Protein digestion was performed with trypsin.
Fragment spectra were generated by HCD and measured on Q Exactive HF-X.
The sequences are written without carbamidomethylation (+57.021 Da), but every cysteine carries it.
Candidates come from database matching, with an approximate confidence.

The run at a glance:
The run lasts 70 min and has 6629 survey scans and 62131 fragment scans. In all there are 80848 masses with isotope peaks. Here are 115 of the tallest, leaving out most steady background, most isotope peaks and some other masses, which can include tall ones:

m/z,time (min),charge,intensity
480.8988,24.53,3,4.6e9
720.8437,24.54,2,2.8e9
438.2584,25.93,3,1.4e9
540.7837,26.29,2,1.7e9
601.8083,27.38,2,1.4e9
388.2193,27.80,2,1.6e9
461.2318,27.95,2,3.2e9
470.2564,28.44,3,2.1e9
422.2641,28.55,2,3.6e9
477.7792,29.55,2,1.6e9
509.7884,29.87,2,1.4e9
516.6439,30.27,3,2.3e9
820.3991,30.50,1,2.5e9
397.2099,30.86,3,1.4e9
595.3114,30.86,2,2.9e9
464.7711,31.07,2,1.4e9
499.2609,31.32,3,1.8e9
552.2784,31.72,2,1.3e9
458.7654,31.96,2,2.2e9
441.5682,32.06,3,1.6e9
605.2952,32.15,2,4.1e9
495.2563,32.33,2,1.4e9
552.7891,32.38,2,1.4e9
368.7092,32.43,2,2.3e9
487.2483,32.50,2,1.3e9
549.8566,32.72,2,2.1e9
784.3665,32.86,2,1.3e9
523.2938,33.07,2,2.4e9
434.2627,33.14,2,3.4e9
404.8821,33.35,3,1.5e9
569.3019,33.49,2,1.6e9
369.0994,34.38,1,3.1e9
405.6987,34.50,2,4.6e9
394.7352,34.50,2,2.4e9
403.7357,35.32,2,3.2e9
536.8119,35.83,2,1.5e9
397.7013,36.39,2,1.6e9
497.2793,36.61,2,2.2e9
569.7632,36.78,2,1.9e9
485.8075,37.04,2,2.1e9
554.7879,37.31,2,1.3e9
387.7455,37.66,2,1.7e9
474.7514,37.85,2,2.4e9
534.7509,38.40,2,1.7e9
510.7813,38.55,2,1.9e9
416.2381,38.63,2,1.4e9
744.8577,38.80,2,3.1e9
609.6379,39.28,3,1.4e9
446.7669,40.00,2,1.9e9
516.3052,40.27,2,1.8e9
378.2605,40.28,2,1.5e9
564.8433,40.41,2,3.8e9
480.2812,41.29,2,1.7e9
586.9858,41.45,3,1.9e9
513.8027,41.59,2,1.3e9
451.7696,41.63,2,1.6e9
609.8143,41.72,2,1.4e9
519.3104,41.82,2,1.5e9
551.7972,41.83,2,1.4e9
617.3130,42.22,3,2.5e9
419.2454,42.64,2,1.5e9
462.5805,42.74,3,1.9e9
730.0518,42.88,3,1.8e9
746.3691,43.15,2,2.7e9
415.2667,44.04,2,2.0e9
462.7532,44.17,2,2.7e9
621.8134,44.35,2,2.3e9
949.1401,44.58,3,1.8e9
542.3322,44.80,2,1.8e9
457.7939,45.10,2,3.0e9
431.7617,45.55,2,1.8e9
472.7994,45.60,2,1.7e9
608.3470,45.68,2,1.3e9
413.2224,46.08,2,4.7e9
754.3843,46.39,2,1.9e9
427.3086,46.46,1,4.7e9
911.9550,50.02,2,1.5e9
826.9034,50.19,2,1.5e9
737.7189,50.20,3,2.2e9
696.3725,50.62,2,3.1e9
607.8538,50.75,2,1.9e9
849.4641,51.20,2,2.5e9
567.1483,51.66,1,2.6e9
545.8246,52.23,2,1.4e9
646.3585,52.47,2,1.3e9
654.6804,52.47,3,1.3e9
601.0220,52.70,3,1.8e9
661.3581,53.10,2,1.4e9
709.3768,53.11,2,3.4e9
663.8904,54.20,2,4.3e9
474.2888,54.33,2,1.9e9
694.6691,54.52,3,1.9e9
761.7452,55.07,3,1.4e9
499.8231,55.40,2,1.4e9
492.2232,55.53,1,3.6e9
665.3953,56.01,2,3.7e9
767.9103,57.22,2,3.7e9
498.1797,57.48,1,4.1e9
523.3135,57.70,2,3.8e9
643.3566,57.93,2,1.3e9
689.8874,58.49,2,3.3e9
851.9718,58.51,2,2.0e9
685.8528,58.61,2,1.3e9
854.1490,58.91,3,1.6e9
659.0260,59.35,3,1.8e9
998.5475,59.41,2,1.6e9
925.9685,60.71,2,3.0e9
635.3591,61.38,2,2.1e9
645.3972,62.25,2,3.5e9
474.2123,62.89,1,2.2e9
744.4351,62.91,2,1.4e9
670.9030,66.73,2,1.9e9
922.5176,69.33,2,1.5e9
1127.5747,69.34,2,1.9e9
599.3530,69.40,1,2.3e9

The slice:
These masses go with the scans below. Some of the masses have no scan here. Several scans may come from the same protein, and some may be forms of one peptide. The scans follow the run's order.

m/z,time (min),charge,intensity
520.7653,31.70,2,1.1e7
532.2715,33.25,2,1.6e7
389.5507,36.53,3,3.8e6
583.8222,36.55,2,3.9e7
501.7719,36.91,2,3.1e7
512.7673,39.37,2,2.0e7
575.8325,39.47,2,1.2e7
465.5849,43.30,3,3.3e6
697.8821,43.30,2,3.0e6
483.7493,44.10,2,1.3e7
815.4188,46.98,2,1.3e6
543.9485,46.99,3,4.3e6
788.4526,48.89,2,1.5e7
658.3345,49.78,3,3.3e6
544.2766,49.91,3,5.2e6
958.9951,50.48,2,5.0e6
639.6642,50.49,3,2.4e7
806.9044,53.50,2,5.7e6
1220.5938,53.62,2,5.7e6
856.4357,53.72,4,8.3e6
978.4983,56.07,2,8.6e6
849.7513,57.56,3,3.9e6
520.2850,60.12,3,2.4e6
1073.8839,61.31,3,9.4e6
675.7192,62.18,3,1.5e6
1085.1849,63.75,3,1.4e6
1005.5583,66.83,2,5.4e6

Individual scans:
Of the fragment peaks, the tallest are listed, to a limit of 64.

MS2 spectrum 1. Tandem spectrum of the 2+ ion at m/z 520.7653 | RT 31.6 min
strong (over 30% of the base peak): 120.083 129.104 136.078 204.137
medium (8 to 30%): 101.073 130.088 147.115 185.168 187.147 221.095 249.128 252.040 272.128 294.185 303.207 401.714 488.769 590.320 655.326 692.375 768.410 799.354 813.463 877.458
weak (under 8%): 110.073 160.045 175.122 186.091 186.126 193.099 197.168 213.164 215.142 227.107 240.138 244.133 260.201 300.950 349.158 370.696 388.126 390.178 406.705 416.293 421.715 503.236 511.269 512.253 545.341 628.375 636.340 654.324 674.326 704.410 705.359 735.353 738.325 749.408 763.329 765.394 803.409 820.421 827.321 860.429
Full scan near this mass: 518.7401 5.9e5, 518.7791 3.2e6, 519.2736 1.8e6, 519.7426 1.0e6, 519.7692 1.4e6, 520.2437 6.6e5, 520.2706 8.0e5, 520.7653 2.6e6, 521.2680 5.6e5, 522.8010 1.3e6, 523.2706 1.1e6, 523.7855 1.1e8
Peak annotations: 147.115 y(1)+ +K; 204.137 y(2)+ +G; 303.207 y(3)+ +V; 416.293 y(4)+ +L; 545.341 y(5)+ +E; 692.375 y(6)+ +M[Oxidation]; 877.458 y(8)+ +GQ; 221.095 b(2)+ +YG; 349.158 b(3)+ +Q; 738.325 b(6)+ +M[Oxidation]EL; 129.104 y(1)-H2O+; 130.088 y(1)-NH3+; 186.126 y(2)-H2O+; 628.375 y(6)-CH4SO+; 803.409 y(7)-NH3+; 401.714 y(7)-H2O++; 813.463 y(8)-CH4SO+; 860.429 y(8)-NH3+; 674.326 b(6)-CH4SO+; 193.099 a(2)+; 488.769 p-CH4SO++; 512.253 p-NH3++; 185.168 internal-LV-CO; 186.091 internal-GQ; 213.164 internal-LV; 390.178 internal-M[Oxidation]EL; 101.073 Q immonium; 136.078 Y immonium
Match: YGQM[Oxidation]ELVGK (0.99)
Source protein: SRPBCC domain-containing protein (RAK27_13195, A0AAW9KBR0)

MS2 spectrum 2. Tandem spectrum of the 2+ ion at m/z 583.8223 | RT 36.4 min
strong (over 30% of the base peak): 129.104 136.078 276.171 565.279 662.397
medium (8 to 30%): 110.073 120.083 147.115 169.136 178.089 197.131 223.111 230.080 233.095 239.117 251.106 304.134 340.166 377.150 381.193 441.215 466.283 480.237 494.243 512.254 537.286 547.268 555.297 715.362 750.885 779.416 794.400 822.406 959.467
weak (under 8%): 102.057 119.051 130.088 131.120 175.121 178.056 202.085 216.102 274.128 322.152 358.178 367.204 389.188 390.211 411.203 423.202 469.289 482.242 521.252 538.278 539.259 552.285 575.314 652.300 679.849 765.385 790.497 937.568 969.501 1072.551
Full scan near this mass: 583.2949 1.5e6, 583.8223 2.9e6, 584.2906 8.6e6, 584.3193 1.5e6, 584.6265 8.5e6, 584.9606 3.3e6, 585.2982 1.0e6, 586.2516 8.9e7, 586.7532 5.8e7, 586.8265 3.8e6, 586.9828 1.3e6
Peak annotations: 147.115 y(1)+ +K; 367.204 y(3)+ +GY; 662.397 y(6)+ +PVV; 790.497 y(7)+ +K; 937.568 y(8)+ +F; 469.289 y(8)++; 230.080 b(2)+ +ND; 377.150 b(3)+ +F; 129.104 y(1)-H2O+; 130.088 y(1)-NH3+; 202.085 a(2)+; 575.314 p-NH3++; 120.083 F immonium; 136.078 Y immonium
Match: NDFKPVVGYK (0.99)
Source protein: SRPBCC domain-containing protein (RAK27_13195, A0AAW9KBR0)

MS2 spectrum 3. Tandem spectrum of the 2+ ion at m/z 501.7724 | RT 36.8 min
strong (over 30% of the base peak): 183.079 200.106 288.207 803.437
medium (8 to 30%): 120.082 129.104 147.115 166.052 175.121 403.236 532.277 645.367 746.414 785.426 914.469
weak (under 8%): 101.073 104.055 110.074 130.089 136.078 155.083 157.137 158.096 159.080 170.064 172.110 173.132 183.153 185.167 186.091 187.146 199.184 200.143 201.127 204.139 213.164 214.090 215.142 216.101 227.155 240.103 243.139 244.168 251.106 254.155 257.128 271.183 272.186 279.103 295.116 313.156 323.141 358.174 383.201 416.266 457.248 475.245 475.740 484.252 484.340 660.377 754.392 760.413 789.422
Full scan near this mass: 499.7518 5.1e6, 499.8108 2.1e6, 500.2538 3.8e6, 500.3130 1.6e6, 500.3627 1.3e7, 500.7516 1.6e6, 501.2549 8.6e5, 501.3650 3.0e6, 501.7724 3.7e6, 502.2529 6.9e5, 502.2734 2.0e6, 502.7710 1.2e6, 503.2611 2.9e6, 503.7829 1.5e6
Peak annotations: 175.121 y(1)+ +R; 288.207 y(2)+ +L; 403.236 y(3)+ +D; 532.277 y(4)+ +E; 645.367 y(5)+ +L; 746.414 y(6)+ +T; 803.437 y(7)+ +G; 200.106 b(2)+ +AQ; 257.128 b(3)+ +G; 358.174 b(4)+ +T; 158.096 y(1)-NH3+; 271.183 y(2)-NH3+; 785.426 y(7)-H2O+; 914.469 y(8)-NH3+; 457.248 y(8)-H2O++; 183.079 b(2)-NH3+; 240.103 b(3)-NH3+; 172.110 a(2)+; 159.080 internal-GT; 186.091 internal-QG; 187.146 internal-TL-CO; 215.142 internal-TL; 243.139 internal-LE; 101.073 Q immonium
Match: AQGTLEDLR (0.99)
Source protein: ABC transporter ATP-binding protein (RAK27_15620, A0AAW9K777)

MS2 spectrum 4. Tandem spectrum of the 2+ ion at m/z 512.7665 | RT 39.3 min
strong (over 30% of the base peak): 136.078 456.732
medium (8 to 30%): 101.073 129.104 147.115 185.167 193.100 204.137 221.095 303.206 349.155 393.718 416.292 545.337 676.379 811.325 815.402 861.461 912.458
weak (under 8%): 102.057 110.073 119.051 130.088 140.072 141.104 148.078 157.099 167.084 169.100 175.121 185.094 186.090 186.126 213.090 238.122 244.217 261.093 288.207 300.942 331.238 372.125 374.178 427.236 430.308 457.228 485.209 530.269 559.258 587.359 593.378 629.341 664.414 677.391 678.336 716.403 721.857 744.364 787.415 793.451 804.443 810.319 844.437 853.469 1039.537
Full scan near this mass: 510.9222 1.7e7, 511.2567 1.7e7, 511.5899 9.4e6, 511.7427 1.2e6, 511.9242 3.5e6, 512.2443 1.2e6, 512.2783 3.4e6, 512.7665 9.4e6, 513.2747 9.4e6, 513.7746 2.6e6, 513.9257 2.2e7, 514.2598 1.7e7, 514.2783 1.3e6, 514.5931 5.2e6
Relative to scan 1, the neutral mass is about 16.00 Da lighter. The peaks in common include scan 1's b(2)+, b(3)+, y(1)+, y(2)+, y(3)+, y(4)+ and y(5)+. Moved by the same mass: that scan's y(6)+ to 676.379, y(8)+ to 861.461.
Peak annotations: 147.115 y(1)+ +K; 204.137 y(2)+ +G; 303.206 y(3)+ +V; 416.292 y(4)+ +L; 545.337 y(5)+ +E; 676.379 y(6)+ +M; 804.443 y(7)+ +Q; 861.461 y(8)+ +G; 221.095 b(2)+ +YG; 349.155 b(3)+ +Q; 129.104 y(1)-H2O+; 130.088 y(1)-NH3+; 186.126 y(2)-H2O+; 787.415 y(7)-NH3+; 393.718 y(7)-H2O++; 844.437 y(8)-NH3+; 193.100 a(2)+; 157.099 internal-VG; 186.090 internal-GQ; 261.093 internal-ME; 374.178 internal-MEL; 101.073 Q immonium; 102.057 E immonium; 136.078 Y immonium
Match: YGQMELVGK (0.99)
Source protein: SRPBCC domain-containing protein (RAK27_13195, A0AAW9KBR0)
Probably mixed in: ETEAYVALK (2+), giving 331.238 y(3)+; 430.308 y(4)+; 593.378 y(5)+; 664.414 y(6)+; 793.451 y(7)+

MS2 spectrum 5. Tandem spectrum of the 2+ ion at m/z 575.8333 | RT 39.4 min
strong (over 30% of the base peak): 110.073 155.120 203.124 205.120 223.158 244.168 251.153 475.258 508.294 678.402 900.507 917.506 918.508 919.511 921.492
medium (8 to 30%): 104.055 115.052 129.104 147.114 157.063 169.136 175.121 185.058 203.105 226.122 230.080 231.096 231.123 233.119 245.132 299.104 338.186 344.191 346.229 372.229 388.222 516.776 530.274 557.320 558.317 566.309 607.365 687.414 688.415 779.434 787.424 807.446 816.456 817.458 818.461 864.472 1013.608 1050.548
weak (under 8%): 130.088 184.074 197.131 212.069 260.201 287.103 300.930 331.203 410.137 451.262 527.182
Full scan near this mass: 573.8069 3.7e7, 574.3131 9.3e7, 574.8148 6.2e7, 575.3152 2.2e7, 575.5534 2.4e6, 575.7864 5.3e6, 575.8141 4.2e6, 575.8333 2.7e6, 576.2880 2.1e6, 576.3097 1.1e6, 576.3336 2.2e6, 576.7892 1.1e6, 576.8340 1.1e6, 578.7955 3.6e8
Peak annotations: 147.114 y(1)+ +K; 372.229 y(3)+ +PQ; 787.424 y(7)+; 900.507 y(8)+ +I; 251.153 b(2)+ +HI; 779.434 b(7)+; 129.104 y(1)-H2O+; 130.088 y(1)-NH3+; 346.229 b(3)-H2O+; 223.158 a(2)+; 104.055 M immonium; 110.073 H immonium
Match: HIIGLMNPQK (0.90)
Source protein: ABC transporter ATP-binding protein (RAK27_15620, A0AAW9K777)
Probably mixed in: DNGGEAVGLYR (2+), giving 175.121 y(1)+; 230.080 b(2)+; 287.103 b(3)+; 338.186 y(2)+; 508.294 y(4)+; 607.365 y(5)+; 678.402 y(6)+; 807.446 y(7)+; 864.472 y(8)+; 921.492 y(9)+

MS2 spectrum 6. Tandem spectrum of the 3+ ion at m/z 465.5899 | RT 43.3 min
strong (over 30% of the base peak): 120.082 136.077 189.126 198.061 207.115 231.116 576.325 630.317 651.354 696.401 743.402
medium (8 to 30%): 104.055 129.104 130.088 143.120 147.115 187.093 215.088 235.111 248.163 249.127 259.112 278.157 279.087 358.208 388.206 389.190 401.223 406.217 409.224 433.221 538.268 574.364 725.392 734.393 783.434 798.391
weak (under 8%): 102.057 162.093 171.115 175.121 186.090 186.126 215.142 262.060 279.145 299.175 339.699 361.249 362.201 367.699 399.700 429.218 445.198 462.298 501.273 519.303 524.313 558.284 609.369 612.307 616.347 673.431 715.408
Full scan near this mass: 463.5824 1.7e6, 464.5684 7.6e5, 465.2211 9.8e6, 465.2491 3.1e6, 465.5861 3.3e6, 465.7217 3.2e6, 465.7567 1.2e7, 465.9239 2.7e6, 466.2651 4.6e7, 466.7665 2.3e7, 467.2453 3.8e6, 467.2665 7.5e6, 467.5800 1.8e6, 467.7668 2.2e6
Compared with scan 4, this peptide measures about 370.23 Da heavier. Shared peaks include scan 4's y(1)+. Moved by the same mass: that scan's y(2)+ to 574.364 (y(5)+ here), y(3)+ to 673.431 (y(6)+ here).
Peak annotations: 147.115 y(1)+ +K; 574.364 y(5)+; 673.431 y(6)+ +V; 616.347 y(11)++; 129.104 y(1)-H2O+; 130.088 y(1)-NH3+; 102.057 E immonium; 104.055 M immonium; 136.077 Y immonium
Match: YGQMELVGKLEK (0.90)
Source protein: SRPBCC domain-containing protein (RAK27_13195, A0AAW9KBR0)

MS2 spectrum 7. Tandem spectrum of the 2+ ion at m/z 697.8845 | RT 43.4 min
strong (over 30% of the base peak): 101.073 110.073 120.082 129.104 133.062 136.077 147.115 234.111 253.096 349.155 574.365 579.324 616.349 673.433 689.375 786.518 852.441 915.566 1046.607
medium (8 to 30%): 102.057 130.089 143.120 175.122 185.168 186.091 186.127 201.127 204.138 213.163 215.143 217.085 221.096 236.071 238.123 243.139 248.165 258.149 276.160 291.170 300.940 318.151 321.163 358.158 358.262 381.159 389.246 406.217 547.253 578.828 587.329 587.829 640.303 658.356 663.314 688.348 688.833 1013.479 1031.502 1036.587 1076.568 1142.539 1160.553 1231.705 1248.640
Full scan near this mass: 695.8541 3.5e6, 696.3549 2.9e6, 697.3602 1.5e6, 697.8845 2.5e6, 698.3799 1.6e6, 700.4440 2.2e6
Same neutral mass as scan 6, at another charge and at about the same time. Shared peaks include that scan's y(1)+, y(5)+, y(6)+ and y(11)++.
Peak annotations: 147.115 y(1)+ +K; 276.160 y(2)+ +E; 389.246 y(3)+ +L; 574.365 y(5)+ +GK; 673.433 y(6)+ +V; 786.518 y(7)+ +L; 915.566 y(8)+ +E; 1046.607 y(9)+ +M; 587.829 y(10)++ +Q; 1231.705 y(11)+ +G; 616.349 y(11)++; 221.096 b(2)+ +YG; 349.155 b(3)+ +Q; 1248.640 b(11)+; 129.104 y(1)-H2O+; 130.089 y(1)-NH3+; 258.149 y(2)-H2O+; 578.828 y(10)-H2O++; 579.324 y(10)-NH3++; 321.163 a(3)+; 689.375 p-NH3++; 185.168 internal-LV-CO; 186.091 internal-GQ; 186.127 internal-GK; 213.163 internal-LV; 215.143 internal-EL-CO; 243.139 internal-EL; 101.073 Q immonium; 102.057 E immonium; 136.077 Y immonium
Match: YGQMELVGKLEK (0.99)
Source protein: SRPBCC domain-containing protein (RAK27_13195, A0AAW9KBR0)

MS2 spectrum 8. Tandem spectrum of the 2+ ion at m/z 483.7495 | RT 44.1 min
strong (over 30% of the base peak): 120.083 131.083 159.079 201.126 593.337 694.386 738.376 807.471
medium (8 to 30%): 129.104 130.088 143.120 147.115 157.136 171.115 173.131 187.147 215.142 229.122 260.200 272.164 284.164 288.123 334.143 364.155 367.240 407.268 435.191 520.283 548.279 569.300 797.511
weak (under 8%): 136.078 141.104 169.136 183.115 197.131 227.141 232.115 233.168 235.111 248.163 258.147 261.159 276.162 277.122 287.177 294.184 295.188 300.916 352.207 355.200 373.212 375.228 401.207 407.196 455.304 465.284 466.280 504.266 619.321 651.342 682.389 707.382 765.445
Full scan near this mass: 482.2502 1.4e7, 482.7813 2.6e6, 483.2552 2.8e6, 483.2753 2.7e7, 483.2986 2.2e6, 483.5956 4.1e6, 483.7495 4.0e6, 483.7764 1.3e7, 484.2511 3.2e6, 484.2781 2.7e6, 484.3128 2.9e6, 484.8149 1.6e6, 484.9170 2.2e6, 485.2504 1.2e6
Peak annotations: 147.115 y(1)+ +K; 276.162 y(2)+ +E; 375.228 y(3)+ +V; 651.342 y(5)+ +FE; 738.376 y(6)+ +S; 229.122 b(2)+ +DI; 129.104 y(1)-H2O+; 130.088 y(1)-NH3+; 258.147 y(2)-H2O+; 201.126 a(2)+; 364.155 internal-SFE; 120.083 F immonium
Match: DISFEVEK (0.98)
Source protein: ABC transporter ATP-binding protein (RAK27_15620, A0AAW9K777)

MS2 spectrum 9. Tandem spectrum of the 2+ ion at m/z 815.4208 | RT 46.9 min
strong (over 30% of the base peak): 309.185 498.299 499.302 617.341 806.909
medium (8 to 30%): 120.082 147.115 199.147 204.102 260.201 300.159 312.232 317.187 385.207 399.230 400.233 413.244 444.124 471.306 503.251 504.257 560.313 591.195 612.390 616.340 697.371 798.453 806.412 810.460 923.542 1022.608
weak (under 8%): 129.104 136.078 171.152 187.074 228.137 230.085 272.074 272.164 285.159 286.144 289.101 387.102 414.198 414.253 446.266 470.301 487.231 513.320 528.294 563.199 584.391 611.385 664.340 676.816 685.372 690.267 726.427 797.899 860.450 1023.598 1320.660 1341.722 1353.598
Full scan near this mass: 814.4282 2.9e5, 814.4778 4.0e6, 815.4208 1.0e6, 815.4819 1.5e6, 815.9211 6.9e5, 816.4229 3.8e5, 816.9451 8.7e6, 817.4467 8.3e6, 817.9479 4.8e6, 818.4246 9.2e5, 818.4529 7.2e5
Peak annotations: 147.115 y(1)+ +K; 260.201 y(2)+ +I; 446.266 y(4)+ +GE; 560.313 y(5)+ +N; 697.371 y(6)+ +H; 810.460 y(7)+ +L; 923.542 y(8)+ +L; 1022.608 y(9)+ +V; 1341.722 y(12)+ +DGF; 289.101 b(2)+ +QC; 129.104 y(1)-H2O+; 272.074 b(2)-NH3+; 387.102 b(3)-NH3+; 444.124 b(4)-NH3+; 591.195 b(5)-NH3+; 690.267 b(6)-NH3+; 1353.598 b(12)-NH3+; 676.816 b(12)-H2O++; 806.412 p-H2O++; 806.909 p-NH3++; 300.159 internal-GEI; 120.082 F immonium
Match: QCDGFVLLHNGEIK (0.99)
Source protein: ABC transporter ATP-binding protein (RAK27_15620, A0AAW9K777)

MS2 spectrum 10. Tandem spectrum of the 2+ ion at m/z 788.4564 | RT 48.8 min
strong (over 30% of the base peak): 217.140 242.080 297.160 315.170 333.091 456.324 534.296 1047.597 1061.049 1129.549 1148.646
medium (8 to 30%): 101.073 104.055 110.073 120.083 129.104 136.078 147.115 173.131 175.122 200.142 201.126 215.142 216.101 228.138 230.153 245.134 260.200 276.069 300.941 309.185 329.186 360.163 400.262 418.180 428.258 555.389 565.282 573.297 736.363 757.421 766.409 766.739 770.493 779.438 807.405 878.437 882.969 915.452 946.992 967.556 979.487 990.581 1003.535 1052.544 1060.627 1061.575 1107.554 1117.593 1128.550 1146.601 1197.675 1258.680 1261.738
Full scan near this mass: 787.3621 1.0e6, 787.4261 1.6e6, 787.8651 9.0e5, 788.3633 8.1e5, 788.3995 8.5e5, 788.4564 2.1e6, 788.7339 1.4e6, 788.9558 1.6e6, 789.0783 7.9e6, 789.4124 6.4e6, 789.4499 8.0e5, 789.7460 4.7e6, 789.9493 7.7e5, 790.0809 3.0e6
Peak annotations: 147.115 y(1)+ +K; 260.200 y(2)+ +L; 456.324 y(4)+ +PV; 555.389 y(5)+ +V; 770.493 y(7)+ +SQ; 990.581 y(9)+ +GY; 1047.597 y(10)+ +G; 1148.646 y(11)+ +T; 1261.738 y(12)+ +L; 201.126 b(2)+ +VT; 315.170 b(3)+ +N; 428.258 b(4)+ +L; 129.104 y(1)-H2O+; 297.160 b(3)-H2O+; 173.131 a(2)+; 400.262 a(4)+; 216.101 internal-TGG; 329.186 internal-TNL; 101.073 Q immonium; 136.078 Y immonium
Match: VTNLTGGYSQVPVLK (0.90)
Source protein: ABC transporter ATP-binding protein (RAK27_15620, A0AAW9K777)

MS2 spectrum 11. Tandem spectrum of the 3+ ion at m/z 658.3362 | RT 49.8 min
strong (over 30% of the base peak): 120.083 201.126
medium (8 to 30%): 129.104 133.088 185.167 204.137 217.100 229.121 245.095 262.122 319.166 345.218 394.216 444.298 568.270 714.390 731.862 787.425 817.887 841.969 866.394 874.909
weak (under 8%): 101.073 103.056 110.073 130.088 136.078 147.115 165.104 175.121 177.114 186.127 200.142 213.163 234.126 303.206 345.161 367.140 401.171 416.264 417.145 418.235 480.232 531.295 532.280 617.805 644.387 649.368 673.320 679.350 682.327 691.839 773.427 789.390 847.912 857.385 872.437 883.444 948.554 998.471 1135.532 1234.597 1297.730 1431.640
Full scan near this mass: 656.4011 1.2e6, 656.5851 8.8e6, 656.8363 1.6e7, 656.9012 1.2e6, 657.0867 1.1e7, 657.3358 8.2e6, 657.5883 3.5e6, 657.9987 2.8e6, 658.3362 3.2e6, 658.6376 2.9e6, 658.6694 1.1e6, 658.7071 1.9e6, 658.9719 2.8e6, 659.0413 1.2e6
Peak annotations: 147.115 y(1)+ +K; 204.137 y(2)+ +G; 303.206 y(3)+ +V; 787.425 y(7)+; 394.216 y(7)++; 691.839 y(12)++; 872.437 y(15)++ +FTL; 229.121 b(2)+ +DL; 129.104 y(1)-H2O+; 130.088 y(1)-NH3+; 186.127 y(2)-H2O+; 201.126 a(2)+; 101.073 Q immonium; 110.073 H immonium; 120.083 F immonium
Match: DLFTLHQDTNPNCIVGK selected as M+1 (0.90)
Source protein: Rrf2 family transcriptional regulator (RAK27_11665, A0AAW9JRF2)

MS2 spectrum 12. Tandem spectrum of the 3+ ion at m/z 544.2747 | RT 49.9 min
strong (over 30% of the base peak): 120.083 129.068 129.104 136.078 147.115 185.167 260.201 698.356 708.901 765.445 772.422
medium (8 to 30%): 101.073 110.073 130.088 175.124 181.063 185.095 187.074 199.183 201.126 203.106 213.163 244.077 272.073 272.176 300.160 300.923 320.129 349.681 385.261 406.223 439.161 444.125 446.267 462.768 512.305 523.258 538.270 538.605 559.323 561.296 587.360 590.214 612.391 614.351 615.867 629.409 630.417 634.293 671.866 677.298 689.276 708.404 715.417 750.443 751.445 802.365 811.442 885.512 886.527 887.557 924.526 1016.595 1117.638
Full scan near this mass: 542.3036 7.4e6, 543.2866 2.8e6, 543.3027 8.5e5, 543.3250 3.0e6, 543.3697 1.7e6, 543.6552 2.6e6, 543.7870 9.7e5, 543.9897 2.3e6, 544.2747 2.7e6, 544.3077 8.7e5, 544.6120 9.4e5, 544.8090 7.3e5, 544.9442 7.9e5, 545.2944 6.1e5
Compared with scan 9, this peptide measures about 0.98 Da heavier. Shared peaks include that scan's y(1)+, y(2)+ and y(4)+. Shifted by that mass: that scan's y(5)+ to 561.296, y(6)+ to 698.356, y(7)+ to 811.442, y(8)+ to 924.526.
Peak annotations: 147.115 y(1)+ +K; 260.201 y(2)+ +I; 446.267 y(4)+ +GE; 561.296 y(5)+ +N[Deamidated]; 698.356 y(6)+ +H; 349.681 y(6)++; 811.442 y(7)+ +L; 406.223 y(7)++; 924.526 y(8)+ +L; 462.768 y(8)++; 512.305 y(9)++ +V; 614.351 y(11)++ +GF; 671.866 y(12)++ +D; 129.104 y(1)-H2O+; 130.088 y(1)-NH3+; 272.073 b(2)-NH3+; 444.125 b(4)-NH3+; 590.214 b(5)-H2O+; 689.276 b(6)-H2O+; 802.365 b(7)-H2O+; 101.073 a(1)+; 538.270 p-H2O+++; 538.605 p-NH3+++; 300.160 internal-GEI; 320.129 internal-DGF; 439.161 internal-HN[Deamidated]GE; 110.073 H immonium; 120.083 F immonium
Match: QCDGFVLLHN[Deamidated]GEIK (0.99)
Source protein: ABC transporter ATP-binding protein (RAK27_15620, A0AAW9K777)

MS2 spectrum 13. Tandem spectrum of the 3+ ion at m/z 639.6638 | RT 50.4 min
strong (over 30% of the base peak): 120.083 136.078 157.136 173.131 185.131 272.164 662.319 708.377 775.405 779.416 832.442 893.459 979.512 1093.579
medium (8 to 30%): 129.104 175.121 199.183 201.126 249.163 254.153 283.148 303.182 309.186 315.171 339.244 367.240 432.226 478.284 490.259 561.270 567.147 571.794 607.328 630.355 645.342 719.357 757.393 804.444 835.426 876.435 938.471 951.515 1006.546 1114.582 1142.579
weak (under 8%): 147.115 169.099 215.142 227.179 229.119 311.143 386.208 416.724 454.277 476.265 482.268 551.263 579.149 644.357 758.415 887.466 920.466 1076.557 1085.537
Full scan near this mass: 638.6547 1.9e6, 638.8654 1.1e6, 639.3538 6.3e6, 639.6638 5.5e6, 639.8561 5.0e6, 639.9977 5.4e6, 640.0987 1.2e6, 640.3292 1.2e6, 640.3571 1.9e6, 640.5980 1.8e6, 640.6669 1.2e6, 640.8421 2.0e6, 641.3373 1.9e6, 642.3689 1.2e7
Peak annotations: 175.121 y(1)+ +R; 303.182 y(2)+ +Q; 432.226 y(3)+ +E; 561.270 y(4)+ +E; 662.319 y(5)+ +T; 775.405 y(6)+ +L; 938.471 y(7)+ +Y; 1085.537 y(8)+ +F; 551.263 b(5)+; 719.357 b(7)+ +PA; 832.442 b(8)+ +I; 416.724 b(8)++; 979.512 b(9)+ +F; 490.259 b(9)++; 1142.579 b(10)+ +Y; 571.794 b(10)++; 757.393 y(6)-H2O+; 920.466 y(7)-H2O+; 804.444 a(8)+; 951.515 a(9)+; 1114.582 a(10)+; 169.099 internal-PA; 215.142 internal-LT; 283.148 internal-FY-CO; 311.143 internal-FY; 120.083 F immonium; 136.078 Y immonium
Match: GSSYRPAIFYLTEEQR (0.99)
Source protein: Peptide methionine sulfoxide reductase MsrA (msrA, A0AAW9KD16)
Probably mixed in: ALSLNATEGFVR (2+), giving 185.131 b(2)+; 272.164 b(3)+; 478.284 y(4)+; 607.328 y(5)+; 708.377 y(6)+; 779.416 y(7)+; 893.459 y(8)+; 1006.546 y(9)+; 1093.579 y(10)+

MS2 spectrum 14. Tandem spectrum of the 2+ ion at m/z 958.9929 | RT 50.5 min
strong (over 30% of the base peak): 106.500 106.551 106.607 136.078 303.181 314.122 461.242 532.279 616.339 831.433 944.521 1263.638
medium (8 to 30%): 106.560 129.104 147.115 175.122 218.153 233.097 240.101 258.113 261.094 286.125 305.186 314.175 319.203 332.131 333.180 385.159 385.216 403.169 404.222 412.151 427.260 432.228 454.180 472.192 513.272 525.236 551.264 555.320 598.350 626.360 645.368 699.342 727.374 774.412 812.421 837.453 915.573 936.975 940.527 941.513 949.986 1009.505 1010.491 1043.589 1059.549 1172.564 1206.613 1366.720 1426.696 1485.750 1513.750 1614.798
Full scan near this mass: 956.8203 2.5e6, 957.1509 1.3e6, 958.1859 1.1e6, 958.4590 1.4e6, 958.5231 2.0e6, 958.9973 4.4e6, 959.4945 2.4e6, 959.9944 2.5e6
The same neutral mass as scan 13, in a different charge state and at about the same time. Recurring here: that scan's b(5)+, y(1)+, y(2)+ and y(3)+.
Peak annotations: 175.122 y(1)+ +R; 303.181 y(2)+ +Q; 432.228 y(3)+ +E; 1366.720 y(11)+; 551.264 b(5)+; 1485.750 b(13)+; 1614.798 b(14)+ +E; 949.986 p-H2O++; 136.078 Y immonium
Match: GSSYRPAIFYLTEEQR (0.90)
Source protein: Peptide methionine sulfoxide reductase MsrA (msrA, A0AAW9KD16)

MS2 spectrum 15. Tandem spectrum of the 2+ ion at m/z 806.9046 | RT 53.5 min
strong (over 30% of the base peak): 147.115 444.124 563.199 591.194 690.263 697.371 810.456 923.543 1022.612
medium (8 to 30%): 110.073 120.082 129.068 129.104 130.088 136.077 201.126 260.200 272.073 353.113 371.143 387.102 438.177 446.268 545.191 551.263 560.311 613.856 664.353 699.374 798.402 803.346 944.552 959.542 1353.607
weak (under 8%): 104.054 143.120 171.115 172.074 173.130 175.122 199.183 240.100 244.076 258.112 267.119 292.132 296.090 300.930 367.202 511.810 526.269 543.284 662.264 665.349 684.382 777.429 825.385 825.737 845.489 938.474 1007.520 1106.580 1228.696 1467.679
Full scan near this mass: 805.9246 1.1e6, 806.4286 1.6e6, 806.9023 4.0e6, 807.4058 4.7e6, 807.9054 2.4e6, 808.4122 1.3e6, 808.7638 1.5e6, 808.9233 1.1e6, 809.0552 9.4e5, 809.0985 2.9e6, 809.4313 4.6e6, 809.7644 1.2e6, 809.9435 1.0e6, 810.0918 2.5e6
Compared with scan 9, the neutral mass is about 17.03 Da lighter. Recurring here: that scan's y(1)+, y(2)+, y(4)+, y(5)+, y(6)+, y(7)+, y(8)+ and y(9)+. Shifted by that mass: that scan's b(2)+ to 272.073.
Peak annotations: 147.115 y(1)+ +K; 260.200 y(2)+ +I; 446.268 y(4)+ +GE; 560.311 y(5)+ +N; 697.371 y(6)+ +H; 810.456 y(7)+ +L; 923.543 y(8)+ +L; 1022.612 y(9)+ +V; 511.810 y(9)++; 613.856 y(11)++ +GF; 272.073 b(2)+ +[Gln->pyro-Glu]-QC; 387.102 b(3)+ +D; 444.124 b(4)+ +G; 591.194 b(5)+ +F; 690.263 b(6)+ +V; 803.346 b(7)+ +L; 1353.607 b(12)+; 129.104 y(1)-H2O+; 130.088 y(1)-NH3+; 543.284 y(5)-NH3+; 244.076 a(2)+; 563.199 a(5)+; 662.264 a(6)+; 172.074 internal-NG; 438.177 internal-HNGE; 110.073 H immonium; 120.082 F immonium
Match: [Gln->pyro-Glu]-QCDGFVLLHNGEIK (0.99)
Source protein: ABC transporter ATP-binding protein (RAK27_15620, A0AAW9K777)

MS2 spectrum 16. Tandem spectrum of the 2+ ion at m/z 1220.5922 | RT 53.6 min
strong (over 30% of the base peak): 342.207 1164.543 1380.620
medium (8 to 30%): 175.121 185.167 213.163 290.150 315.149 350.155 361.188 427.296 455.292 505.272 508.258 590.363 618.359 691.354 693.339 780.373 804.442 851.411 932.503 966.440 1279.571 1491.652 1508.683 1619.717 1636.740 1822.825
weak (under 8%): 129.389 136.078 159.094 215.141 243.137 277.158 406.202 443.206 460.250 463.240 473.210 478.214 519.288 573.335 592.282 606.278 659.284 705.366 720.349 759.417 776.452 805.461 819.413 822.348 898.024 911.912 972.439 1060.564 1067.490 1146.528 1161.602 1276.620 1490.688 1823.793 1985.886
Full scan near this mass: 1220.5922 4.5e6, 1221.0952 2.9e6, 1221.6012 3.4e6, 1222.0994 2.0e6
Peak annotations: 175.121 y(1)+ +R; 290.150 y(2)+ +D; 361.188 y(3)+ +A; 508.258 y(4)+ +F; 693.339 y(6)+ +GQ; 780.373 y(7)+ +S; 851.411 y(8)+ +A; 966.440 y(9)+ +D; 1067.490 y(10)+ +T; 1164.543 y(11)+ +P; 1279.571 y(12)+ +D; 1380.620 y(13)+ +T; 1508.683 y(14)+ +Q; 1636.740 y(15)+ +Q; 1822.825 y(16)+ +W; 911.912 y(16)++; 1985.886 y(17)+ +Y; 213.163 b(2)+ +LV; 342.207 b(3)+ +E; 455.292 b(4)+ +I; 618.359 b(5)+ +Y; 804.442 b(6)+ +W; 932.503 b(7)+ +Q; 1060.564 b(8)+ +Q; 1161.602 b(9)+ +T; 1146.528 y(11)-H2O+; 1491.652 y(14)-NH3+; 1619.717 y(15)-NH3+; 185.167 a(2)+; 427.296 a(4)+; 590.363 a(5)+; 215.141 internal-EI-CO; 243.137 internal-EI; 277.158 internal-IY; 315.149 internal-WQ; 350.155 internal-YW; 406.202 internal-EIY; 443.206 internal-WQQ; 463.240 internal-IYW; 478.214 internal-YWQ; 505.272 internal-VEIY; 592.282 internal-EIYW; 606.278 internal-YWQQ; 136.078 Y immonium; 159.094 W immonium
Match: LVEIYWQQTDPTDASGQFADR (0.99)
Source protein: Peptide methionine sulfoxide reductase MsrA (msrA, A0AAW9KD16)

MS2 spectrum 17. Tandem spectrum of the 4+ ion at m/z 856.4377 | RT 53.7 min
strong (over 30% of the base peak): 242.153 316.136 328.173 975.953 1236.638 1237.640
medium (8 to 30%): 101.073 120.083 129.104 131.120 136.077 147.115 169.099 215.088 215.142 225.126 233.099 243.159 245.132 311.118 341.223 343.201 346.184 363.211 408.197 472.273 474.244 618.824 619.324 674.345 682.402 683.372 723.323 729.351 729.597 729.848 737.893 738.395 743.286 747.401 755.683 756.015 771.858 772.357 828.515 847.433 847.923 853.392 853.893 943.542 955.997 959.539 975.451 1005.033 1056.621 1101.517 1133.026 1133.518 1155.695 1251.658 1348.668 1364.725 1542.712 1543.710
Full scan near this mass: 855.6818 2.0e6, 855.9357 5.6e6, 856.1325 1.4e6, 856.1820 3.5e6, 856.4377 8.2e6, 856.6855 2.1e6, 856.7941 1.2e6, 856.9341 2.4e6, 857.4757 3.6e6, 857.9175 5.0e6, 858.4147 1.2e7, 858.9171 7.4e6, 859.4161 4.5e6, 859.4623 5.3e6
Peak annotations: 147.115 y(1)+ +K; 723.323 y(11)++; 1542.712 y(12)+ +P; 771.858 y(12)++; 853.392 y(13)++ +Y; 975.451 y(15)++ +PF; 1133.026 y(18)++ +PAM[Oxidation]; 755.683 y(18)+++; 943.542 b(8)+; 472.273 b(8)++; 1056.621 b(9)+ +I; 1155.695 b(10)+ +V; 129.104 y(1)-H2O+; 101.073 Q immonium; 120.083 F immonium; 136.077 Y immonium; 756.015 y(18)+++ isotope; 772.357 y(12)++ isotope; 853.893 y(13)++ isotope; 975.953 y(15)++ isotope; 1133.518 y(18)++ isotope; 1543.710 y(12)+ isotope
Match: FKQPIVTEIVPAM[Oxidation]PFYPAETYHQDYYQK selected as M+3 (0.90)
Source protein: Peptide methionine sulfoxide reductase MsrA (msrA, A0AAW9KD16)

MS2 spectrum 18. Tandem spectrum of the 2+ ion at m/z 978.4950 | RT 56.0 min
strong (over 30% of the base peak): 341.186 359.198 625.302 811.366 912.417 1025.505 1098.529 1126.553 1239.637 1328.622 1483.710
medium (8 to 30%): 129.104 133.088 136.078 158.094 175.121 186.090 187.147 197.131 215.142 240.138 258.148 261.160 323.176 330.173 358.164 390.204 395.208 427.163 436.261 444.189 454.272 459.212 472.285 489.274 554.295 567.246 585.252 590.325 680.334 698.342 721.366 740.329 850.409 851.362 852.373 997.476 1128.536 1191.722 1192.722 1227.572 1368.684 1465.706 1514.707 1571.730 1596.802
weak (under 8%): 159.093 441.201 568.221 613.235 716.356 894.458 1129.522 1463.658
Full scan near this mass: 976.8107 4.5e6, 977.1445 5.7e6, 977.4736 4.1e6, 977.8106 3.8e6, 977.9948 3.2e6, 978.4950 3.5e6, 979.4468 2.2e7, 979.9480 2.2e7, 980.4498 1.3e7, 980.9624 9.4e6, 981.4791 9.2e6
Peak annotations: 175.121 y(1)+ +R; 395.208 y(3)+ +GY; 625.302 y(5)+ +TE; 740.329 y(6)+ +D; 811.366 y(7)+ +A; 912.417 y(8)+ +T; 1025.505 y(9)+ +L; 1126.553 y(10)+ +T; 1239.637 y(11)+ +L; 1368.684 y(12)+ +E; 1483.710 y(13)+ +D; 1596.802 y(14)+ +I; 258.148 b(3)+ +GSI; 359.198 b(4)+ +T; 472.285 b(5)+ +I; 716.356 b(7)+ +DE; 158.094 y(1)-NH3+; 1465.706 y(13)-H2O+; 240.138 b(3)-H2O+; 341.186 b(4)-H2O+; 454.272 b(5)-H2O+; 698.342 b(7)-H2O+; 187.147 internal-IT-CO; 197.131 internal-IT-H2O; 215.142 internal-IT; 358.164 internal-IDE; 459.212 internal-TIDE; 136.078 Y immonium
Match: GSITIDELTLTADTEGYR selected as M+1 (0.99)
Source protein: ABC transporter ATP-binding protein (RAK27_15620, A0AAW9K777)

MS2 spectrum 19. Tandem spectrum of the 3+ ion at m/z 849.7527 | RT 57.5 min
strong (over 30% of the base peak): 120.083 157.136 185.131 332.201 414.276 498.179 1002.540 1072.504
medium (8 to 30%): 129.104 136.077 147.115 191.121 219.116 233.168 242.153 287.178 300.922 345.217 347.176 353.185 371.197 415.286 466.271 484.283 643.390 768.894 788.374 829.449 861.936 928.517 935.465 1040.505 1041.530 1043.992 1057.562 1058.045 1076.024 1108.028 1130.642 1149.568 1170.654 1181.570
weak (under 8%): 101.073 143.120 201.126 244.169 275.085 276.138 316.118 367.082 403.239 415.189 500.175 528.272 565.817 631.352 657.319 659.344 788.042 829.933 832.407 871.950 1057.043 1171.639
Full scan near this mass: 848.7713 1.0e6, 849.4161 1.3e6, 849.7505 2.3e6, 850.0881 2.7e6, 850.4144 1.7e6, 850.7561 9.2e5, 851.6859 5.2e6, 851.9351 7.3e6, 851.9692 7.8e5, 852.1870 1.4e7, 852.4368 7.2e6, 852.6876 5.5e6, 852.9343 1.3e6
Peak annotations: 147.115 y(1)+ +K; 414.276 y(4)+ +PGI; 643.390 y(6)+ +TQ; 1002.540 y(9)+ +PFD; 1130.642 y(10)+ +K; 565.817 y(10)++; 768.894 y(13)++ +CM[Oxidation]V; 861.936 y(14)++ +W; 935.465 y(15)++ +F; 1043.992 y(17)++ +GC; 1072.504 y(18)++ +G; 1108.028 y(19)++ +A; 1181.570 y(20)++ +F; 788.042 y(20)+++; 185.131 b(2)+ +AI; 332.201 b(3)+ +F; 403.239 b(4)+ +A; 129.104 y(1)-H2O+; 371.197 y(7)-NH3++; 829.933 y(14)-CH4SO++; 1040.505 y(18)-CH4SO++; 1076.024 y(19)-CH4SO++; 1149.568 y(20)-CH4SO++; 157.136 a(2)+; 191.121 internal-FA-CO; 219.116 internal-FA; 275.085 internal-GGC; 276.138 internal-FAG; 101.073 Q immonium; 120.083 F immonium; 788.374 y(20)+++ isotope
Match: AIFAGGCFWCM[Oxidation]VKPFDTQPGIK selected as M+1 (0.95)
Source protein: Peptide methionine sulfoxide reductase MsrA (msrA, A0AAW9KD16)

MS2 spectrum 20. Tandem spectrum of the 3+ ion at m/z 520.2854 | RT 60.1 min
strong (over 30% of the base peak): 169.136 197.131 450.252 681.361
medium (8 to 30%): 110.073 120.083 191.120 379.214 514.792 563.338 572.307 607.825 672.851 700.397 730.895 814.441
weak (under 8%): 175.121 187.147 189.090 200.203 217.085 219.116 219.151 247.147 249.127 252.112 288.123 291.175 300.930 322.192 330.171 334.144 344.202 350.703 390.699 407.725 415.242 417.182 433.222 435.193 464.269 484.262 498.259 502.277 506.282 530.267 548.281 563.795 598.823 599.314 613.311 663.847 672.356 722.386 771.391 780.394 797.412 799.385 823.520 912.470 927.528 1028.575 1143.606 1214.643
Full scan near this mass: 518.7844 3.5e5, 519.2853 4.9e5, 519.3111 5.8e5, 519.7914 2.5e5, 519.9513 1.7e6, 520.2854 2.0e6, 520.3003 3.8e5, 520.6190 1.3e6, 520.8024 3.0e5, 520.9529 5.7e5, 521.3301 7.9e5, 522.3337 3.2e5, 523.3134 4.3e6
Peak annotations: no assignments
Match: no peptide assigned

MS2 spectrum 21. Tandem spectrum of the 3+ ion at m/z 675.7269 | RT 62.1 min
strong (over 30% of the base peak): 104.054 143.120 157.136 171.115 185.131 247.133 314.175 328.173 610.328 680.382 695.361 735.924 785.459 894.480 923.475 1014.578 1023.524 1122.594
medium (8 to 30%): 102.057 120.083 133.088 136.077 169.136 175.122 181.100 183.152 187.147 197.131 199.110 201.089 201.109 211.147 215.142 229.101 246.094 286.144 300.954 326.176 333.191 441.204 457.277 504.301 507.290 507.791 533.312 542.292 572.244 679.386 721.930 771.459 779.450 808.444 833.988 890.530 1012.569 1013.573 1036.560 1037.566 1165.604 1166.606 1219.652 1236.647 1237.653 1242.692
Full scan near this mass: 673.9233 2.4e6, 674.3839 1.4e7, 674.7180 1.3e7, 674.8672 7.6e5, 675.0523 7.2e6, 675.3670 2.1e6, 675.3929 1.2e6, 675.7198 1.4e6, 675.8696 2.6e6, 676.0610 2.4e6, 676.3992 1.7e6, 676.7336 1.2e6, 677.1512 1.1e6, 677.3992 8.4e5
Peak annotations: 175.122 y(1)+ +R; 785.459 y(7)+; 171.115 b(2)+ +GI; 286.144 b(3)+ +D; 199.110 b(4)-NH3++; 143.120 a(2)+; 102.057 E immonium
Match: GIDKANALDKTLTPLGIER (0.55); alternatively something else (0.45)
Source protein: Cof-type HAD-IIB family hydrolase (RAK27_00215, A0AAW9K410), if the peptide is right
Probably mixed in: IAELDLPFFER (2+), giving 185.131 b(2)+; 314.175 b(3)+; 542.292 b(5)+; 695.361 y(5)+; 808.444 y(6)+; 923.475 y(7)+; 1036.560 y(8)+; 1165.604 y(9)+; 1236.647 y(10)+

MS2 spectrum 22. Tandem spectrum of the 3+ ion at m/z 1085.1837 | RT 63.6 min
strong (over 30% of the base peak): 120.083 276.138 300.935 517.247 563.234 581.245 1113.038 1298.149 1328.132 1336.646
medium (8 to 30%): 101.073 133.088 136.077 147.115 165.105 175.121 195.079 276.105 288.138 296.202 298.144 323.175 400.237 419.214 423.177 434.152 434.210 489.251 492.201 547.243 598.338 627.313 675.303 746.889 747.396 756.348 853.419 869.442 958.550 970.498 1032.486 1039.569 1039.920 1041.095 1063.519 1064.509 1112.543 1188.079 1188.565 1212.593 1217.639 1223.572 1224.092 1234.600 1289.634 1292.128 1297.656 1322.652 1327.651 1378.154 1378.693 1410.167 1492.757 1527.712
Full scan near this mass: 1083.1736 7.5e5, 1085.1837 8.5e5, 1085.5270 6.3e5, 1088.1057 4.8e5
Peak annotations: 434.152 y(4)+; 547.243 y(5)+ +L; 675.303 y(6)+ +Q; 1527.712 y(13)+; 1188.079 y(20)++; 1336.646 y(23)++ +PEA; 434.210 b(4)+; 581.245 b(5)+ +M[Oxidation]; 1289.634 b(22)++; 1327.651 y(23)-H2O++; 1328.132 y(23)-NH3++; 288.138 b(3)-H2O+; 517.247 b(5)-CH4SO+; 563.234 b(5)-H2O+; 1223.572 b(21)-NH3++; 1063.519 p-CH4SO+++; 298.144 internal-PEA; 423.177 internal-FQM[Oxidation]; 101.073 Q immonium; 120.083 F immonium; 136.077 Y immonium
Match: ASFQM[Oxidation]PEATLDEIYIHLTKEEDQLNDDA selected as M+1 (0.90)
Source protein: ABC transporter ATP-binding protein (RAK27_15620, A0AAW9K777)

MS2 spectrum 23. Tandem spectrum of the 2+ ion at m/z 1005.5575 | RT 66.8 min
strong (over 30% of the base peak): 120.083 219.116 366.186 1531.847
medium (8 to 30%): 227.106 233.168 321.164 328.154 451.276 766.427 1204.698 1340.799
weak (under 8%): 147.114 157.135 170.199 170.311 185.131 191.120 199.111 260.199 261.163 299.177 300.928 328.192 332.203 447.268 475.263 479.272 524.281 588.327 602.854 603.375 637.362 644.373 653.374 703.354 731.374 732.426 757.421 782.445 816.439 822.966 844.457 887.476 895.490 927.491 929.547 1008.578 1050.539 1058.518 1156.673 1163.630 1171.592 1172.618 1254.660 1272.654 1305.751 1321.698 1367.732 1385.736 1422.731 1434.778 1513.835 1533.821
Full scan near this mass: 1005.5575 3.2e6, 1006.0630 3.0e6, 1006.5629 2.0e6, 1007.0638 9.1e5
Peak annotations: 147.114 y(1)+ +K; 260.199 y(2)+ +L; 603.375 y(5)+ +ELT; 732.426 y(6)+ +E; 895.490 y(7)+ +Y; 1008.578 y(8)+ +L; 1204.698 y(10)+ +PV; 602.854 y(10)++; 1305.751 y(11)+ +T; 653.374 y(11)++; 1434.778 y(12)+ +E; 1531.847 y(13)+ +P; 766.427 y(13)++; 822.966 y(14)++ +I; 219.116 b(2)+ +FA; 366.186 b(3)+ +F; 479.272 b(4)+ +I; 644.373 y(11)-H2O++; 1513.835 y(13)-H2O+; 757.421 y(13)-H2O++; 191.120 a(2)+; 451.276 a(4)+; 199.111 internal-TP; 227.106 internal-PE; 233.168 internal-FI-CO; 261.163 internal-FI; 328.154 internal-PET; 332.203 internal-AFI; 524.281 internal-PETPV; 637.362 internal-PETPVL; 731.374 internal-PVLYEE; 120.083 F immonium
Match: FAFIPETPVLYEELTLK (0.99)
Source protein: ABC transporter ATP-binding protein (RAK27_15620, A0AAW9K777)

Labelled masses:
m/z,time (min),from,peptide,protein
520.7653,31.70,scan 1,YGQM[Oxidation]ELVGK,SRPBCC domain-containing protein (A0AAW9KBR0)
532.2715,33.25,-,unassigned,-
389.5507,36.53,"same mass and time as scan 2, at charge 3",NDFKPVVGYK,SRPBCC domain-containing protein (A0AAW9KBR0)
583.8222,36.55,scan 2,NDFKPVVGYK,SRPBCC domain-containing protein (A0AAW9KBR0)
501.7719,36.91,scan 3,AQGTLEDLR,ABC transporter ATP-binding protein (A0AAW9K777)
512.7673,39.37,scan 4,YGQMELVGK,SRPBCC domain-containing protein (A0AAW9KBR0)
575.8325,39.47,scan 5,HIIGLMNPQK,ABC transporter ATP-binding protein (A0AAW9K777)
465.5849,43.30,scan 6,YGQMELVGKLEK,SRPBCC domain-containing protein (A0AAW9KBR0)
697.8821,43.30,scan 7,YGQMELVGKLEK,SRPBCC domain-containing protein (A0AAW9KBR0)
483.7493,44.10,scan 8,DISFEVEK,ABC transporter ATP-binding protein (A0AAW9K777)
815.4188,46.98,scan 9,QCDGFVLLHNGEIK,ABC transporter ATP-binding protein (A0AAW9K777)
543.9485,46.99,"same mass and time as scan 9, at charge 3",QCDGFVLLHNGEIK,ABC transporter ATP-binding protein (A0AAW9K777)
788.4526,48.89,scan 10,VTNLTGGYSQVPVLK,ABC transporter ATP-binding protein (A0AAW9K777)
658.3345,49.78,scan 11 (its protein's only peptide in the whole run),DLFTLHQDTNPNCIVGK selected as M+1,Rrf2 family transcriptional regulator (A0AAW9JRF2) (rests on one peptide)
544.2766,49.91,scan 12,QCDGFVLLHN[Deamidated]GEIK,ABC transporter ATP-binding protein (A0AAW9K777)
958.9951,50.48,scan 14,GSSYRPAIFYLTEEQR,msrA
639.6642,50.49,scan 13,GSSYRPAIFYLTEEQR,msrA
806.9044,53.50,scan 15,[Gln->pyro-Glu]-QCDGFVLLHNGEIK,ABC transporter ATP-binding protein (A0AAW9K777)
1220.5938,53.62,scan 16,LVEIYWQQTDPTDASGQFADR,msrA
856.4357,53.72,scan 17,FKQPIVTEIVPAM[Oxidation]PFYPAETYHQDYYQK selected as M+3,msrA
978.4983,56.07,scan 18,GSITIDELTLTADTEGYR selected as M+1,ABC transporter ATP-binding protein (A0AAW9K777)
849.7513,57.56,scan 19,AIFAGGCFWCM[Oxidation]VKPFDTQPGIK selected as M+1,msrA
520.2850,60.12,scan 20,unassigned,-
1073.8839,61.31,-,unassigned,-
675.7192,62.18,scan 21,GIDKANALDKTLTPLGIER (uncertain),"Cof-type HAD-IIB family hydrolase (A0AAW9K410), if the peptide is right"
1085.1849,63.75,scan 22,ASFQM[Oxidation]PEATLDEIYIHLTKEEDQLNDDA selected as M+1,ABC transporter ATP-binding protein (A0AAW9K777)
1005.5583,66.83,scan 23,FAFIPETPVLYEELTLK,ABC transporter ATP-binding protein (A0AAW9K777)

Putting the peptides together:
- Scans 1, 2, 4, 6 and 7: 3 peptides of SRPBCC domain-containing protein (RAK27_13195, A0AAW9KBR0). These scans cover residues 34-43 and 117-128 of its 133 residues.
- Scans 3, 5, 8, 9, 10, 12, 15, 18, 22 and 23: 8 peptides of ABC transporter ATP-binding protein (RAK27_15620, A0AAW9K777). These scans cover residues 5-27, 47-74, 77-93 and 199-249 of its 249 residues.
- Scans 13, 14, 16, 17 and 19: 4 peptides of Peptide methionine sulfoxide reductase MsrA (msrA, A0AAW9KD16). These scans cover residues 9-30, 74-110 and 126-153 of its 177 residues.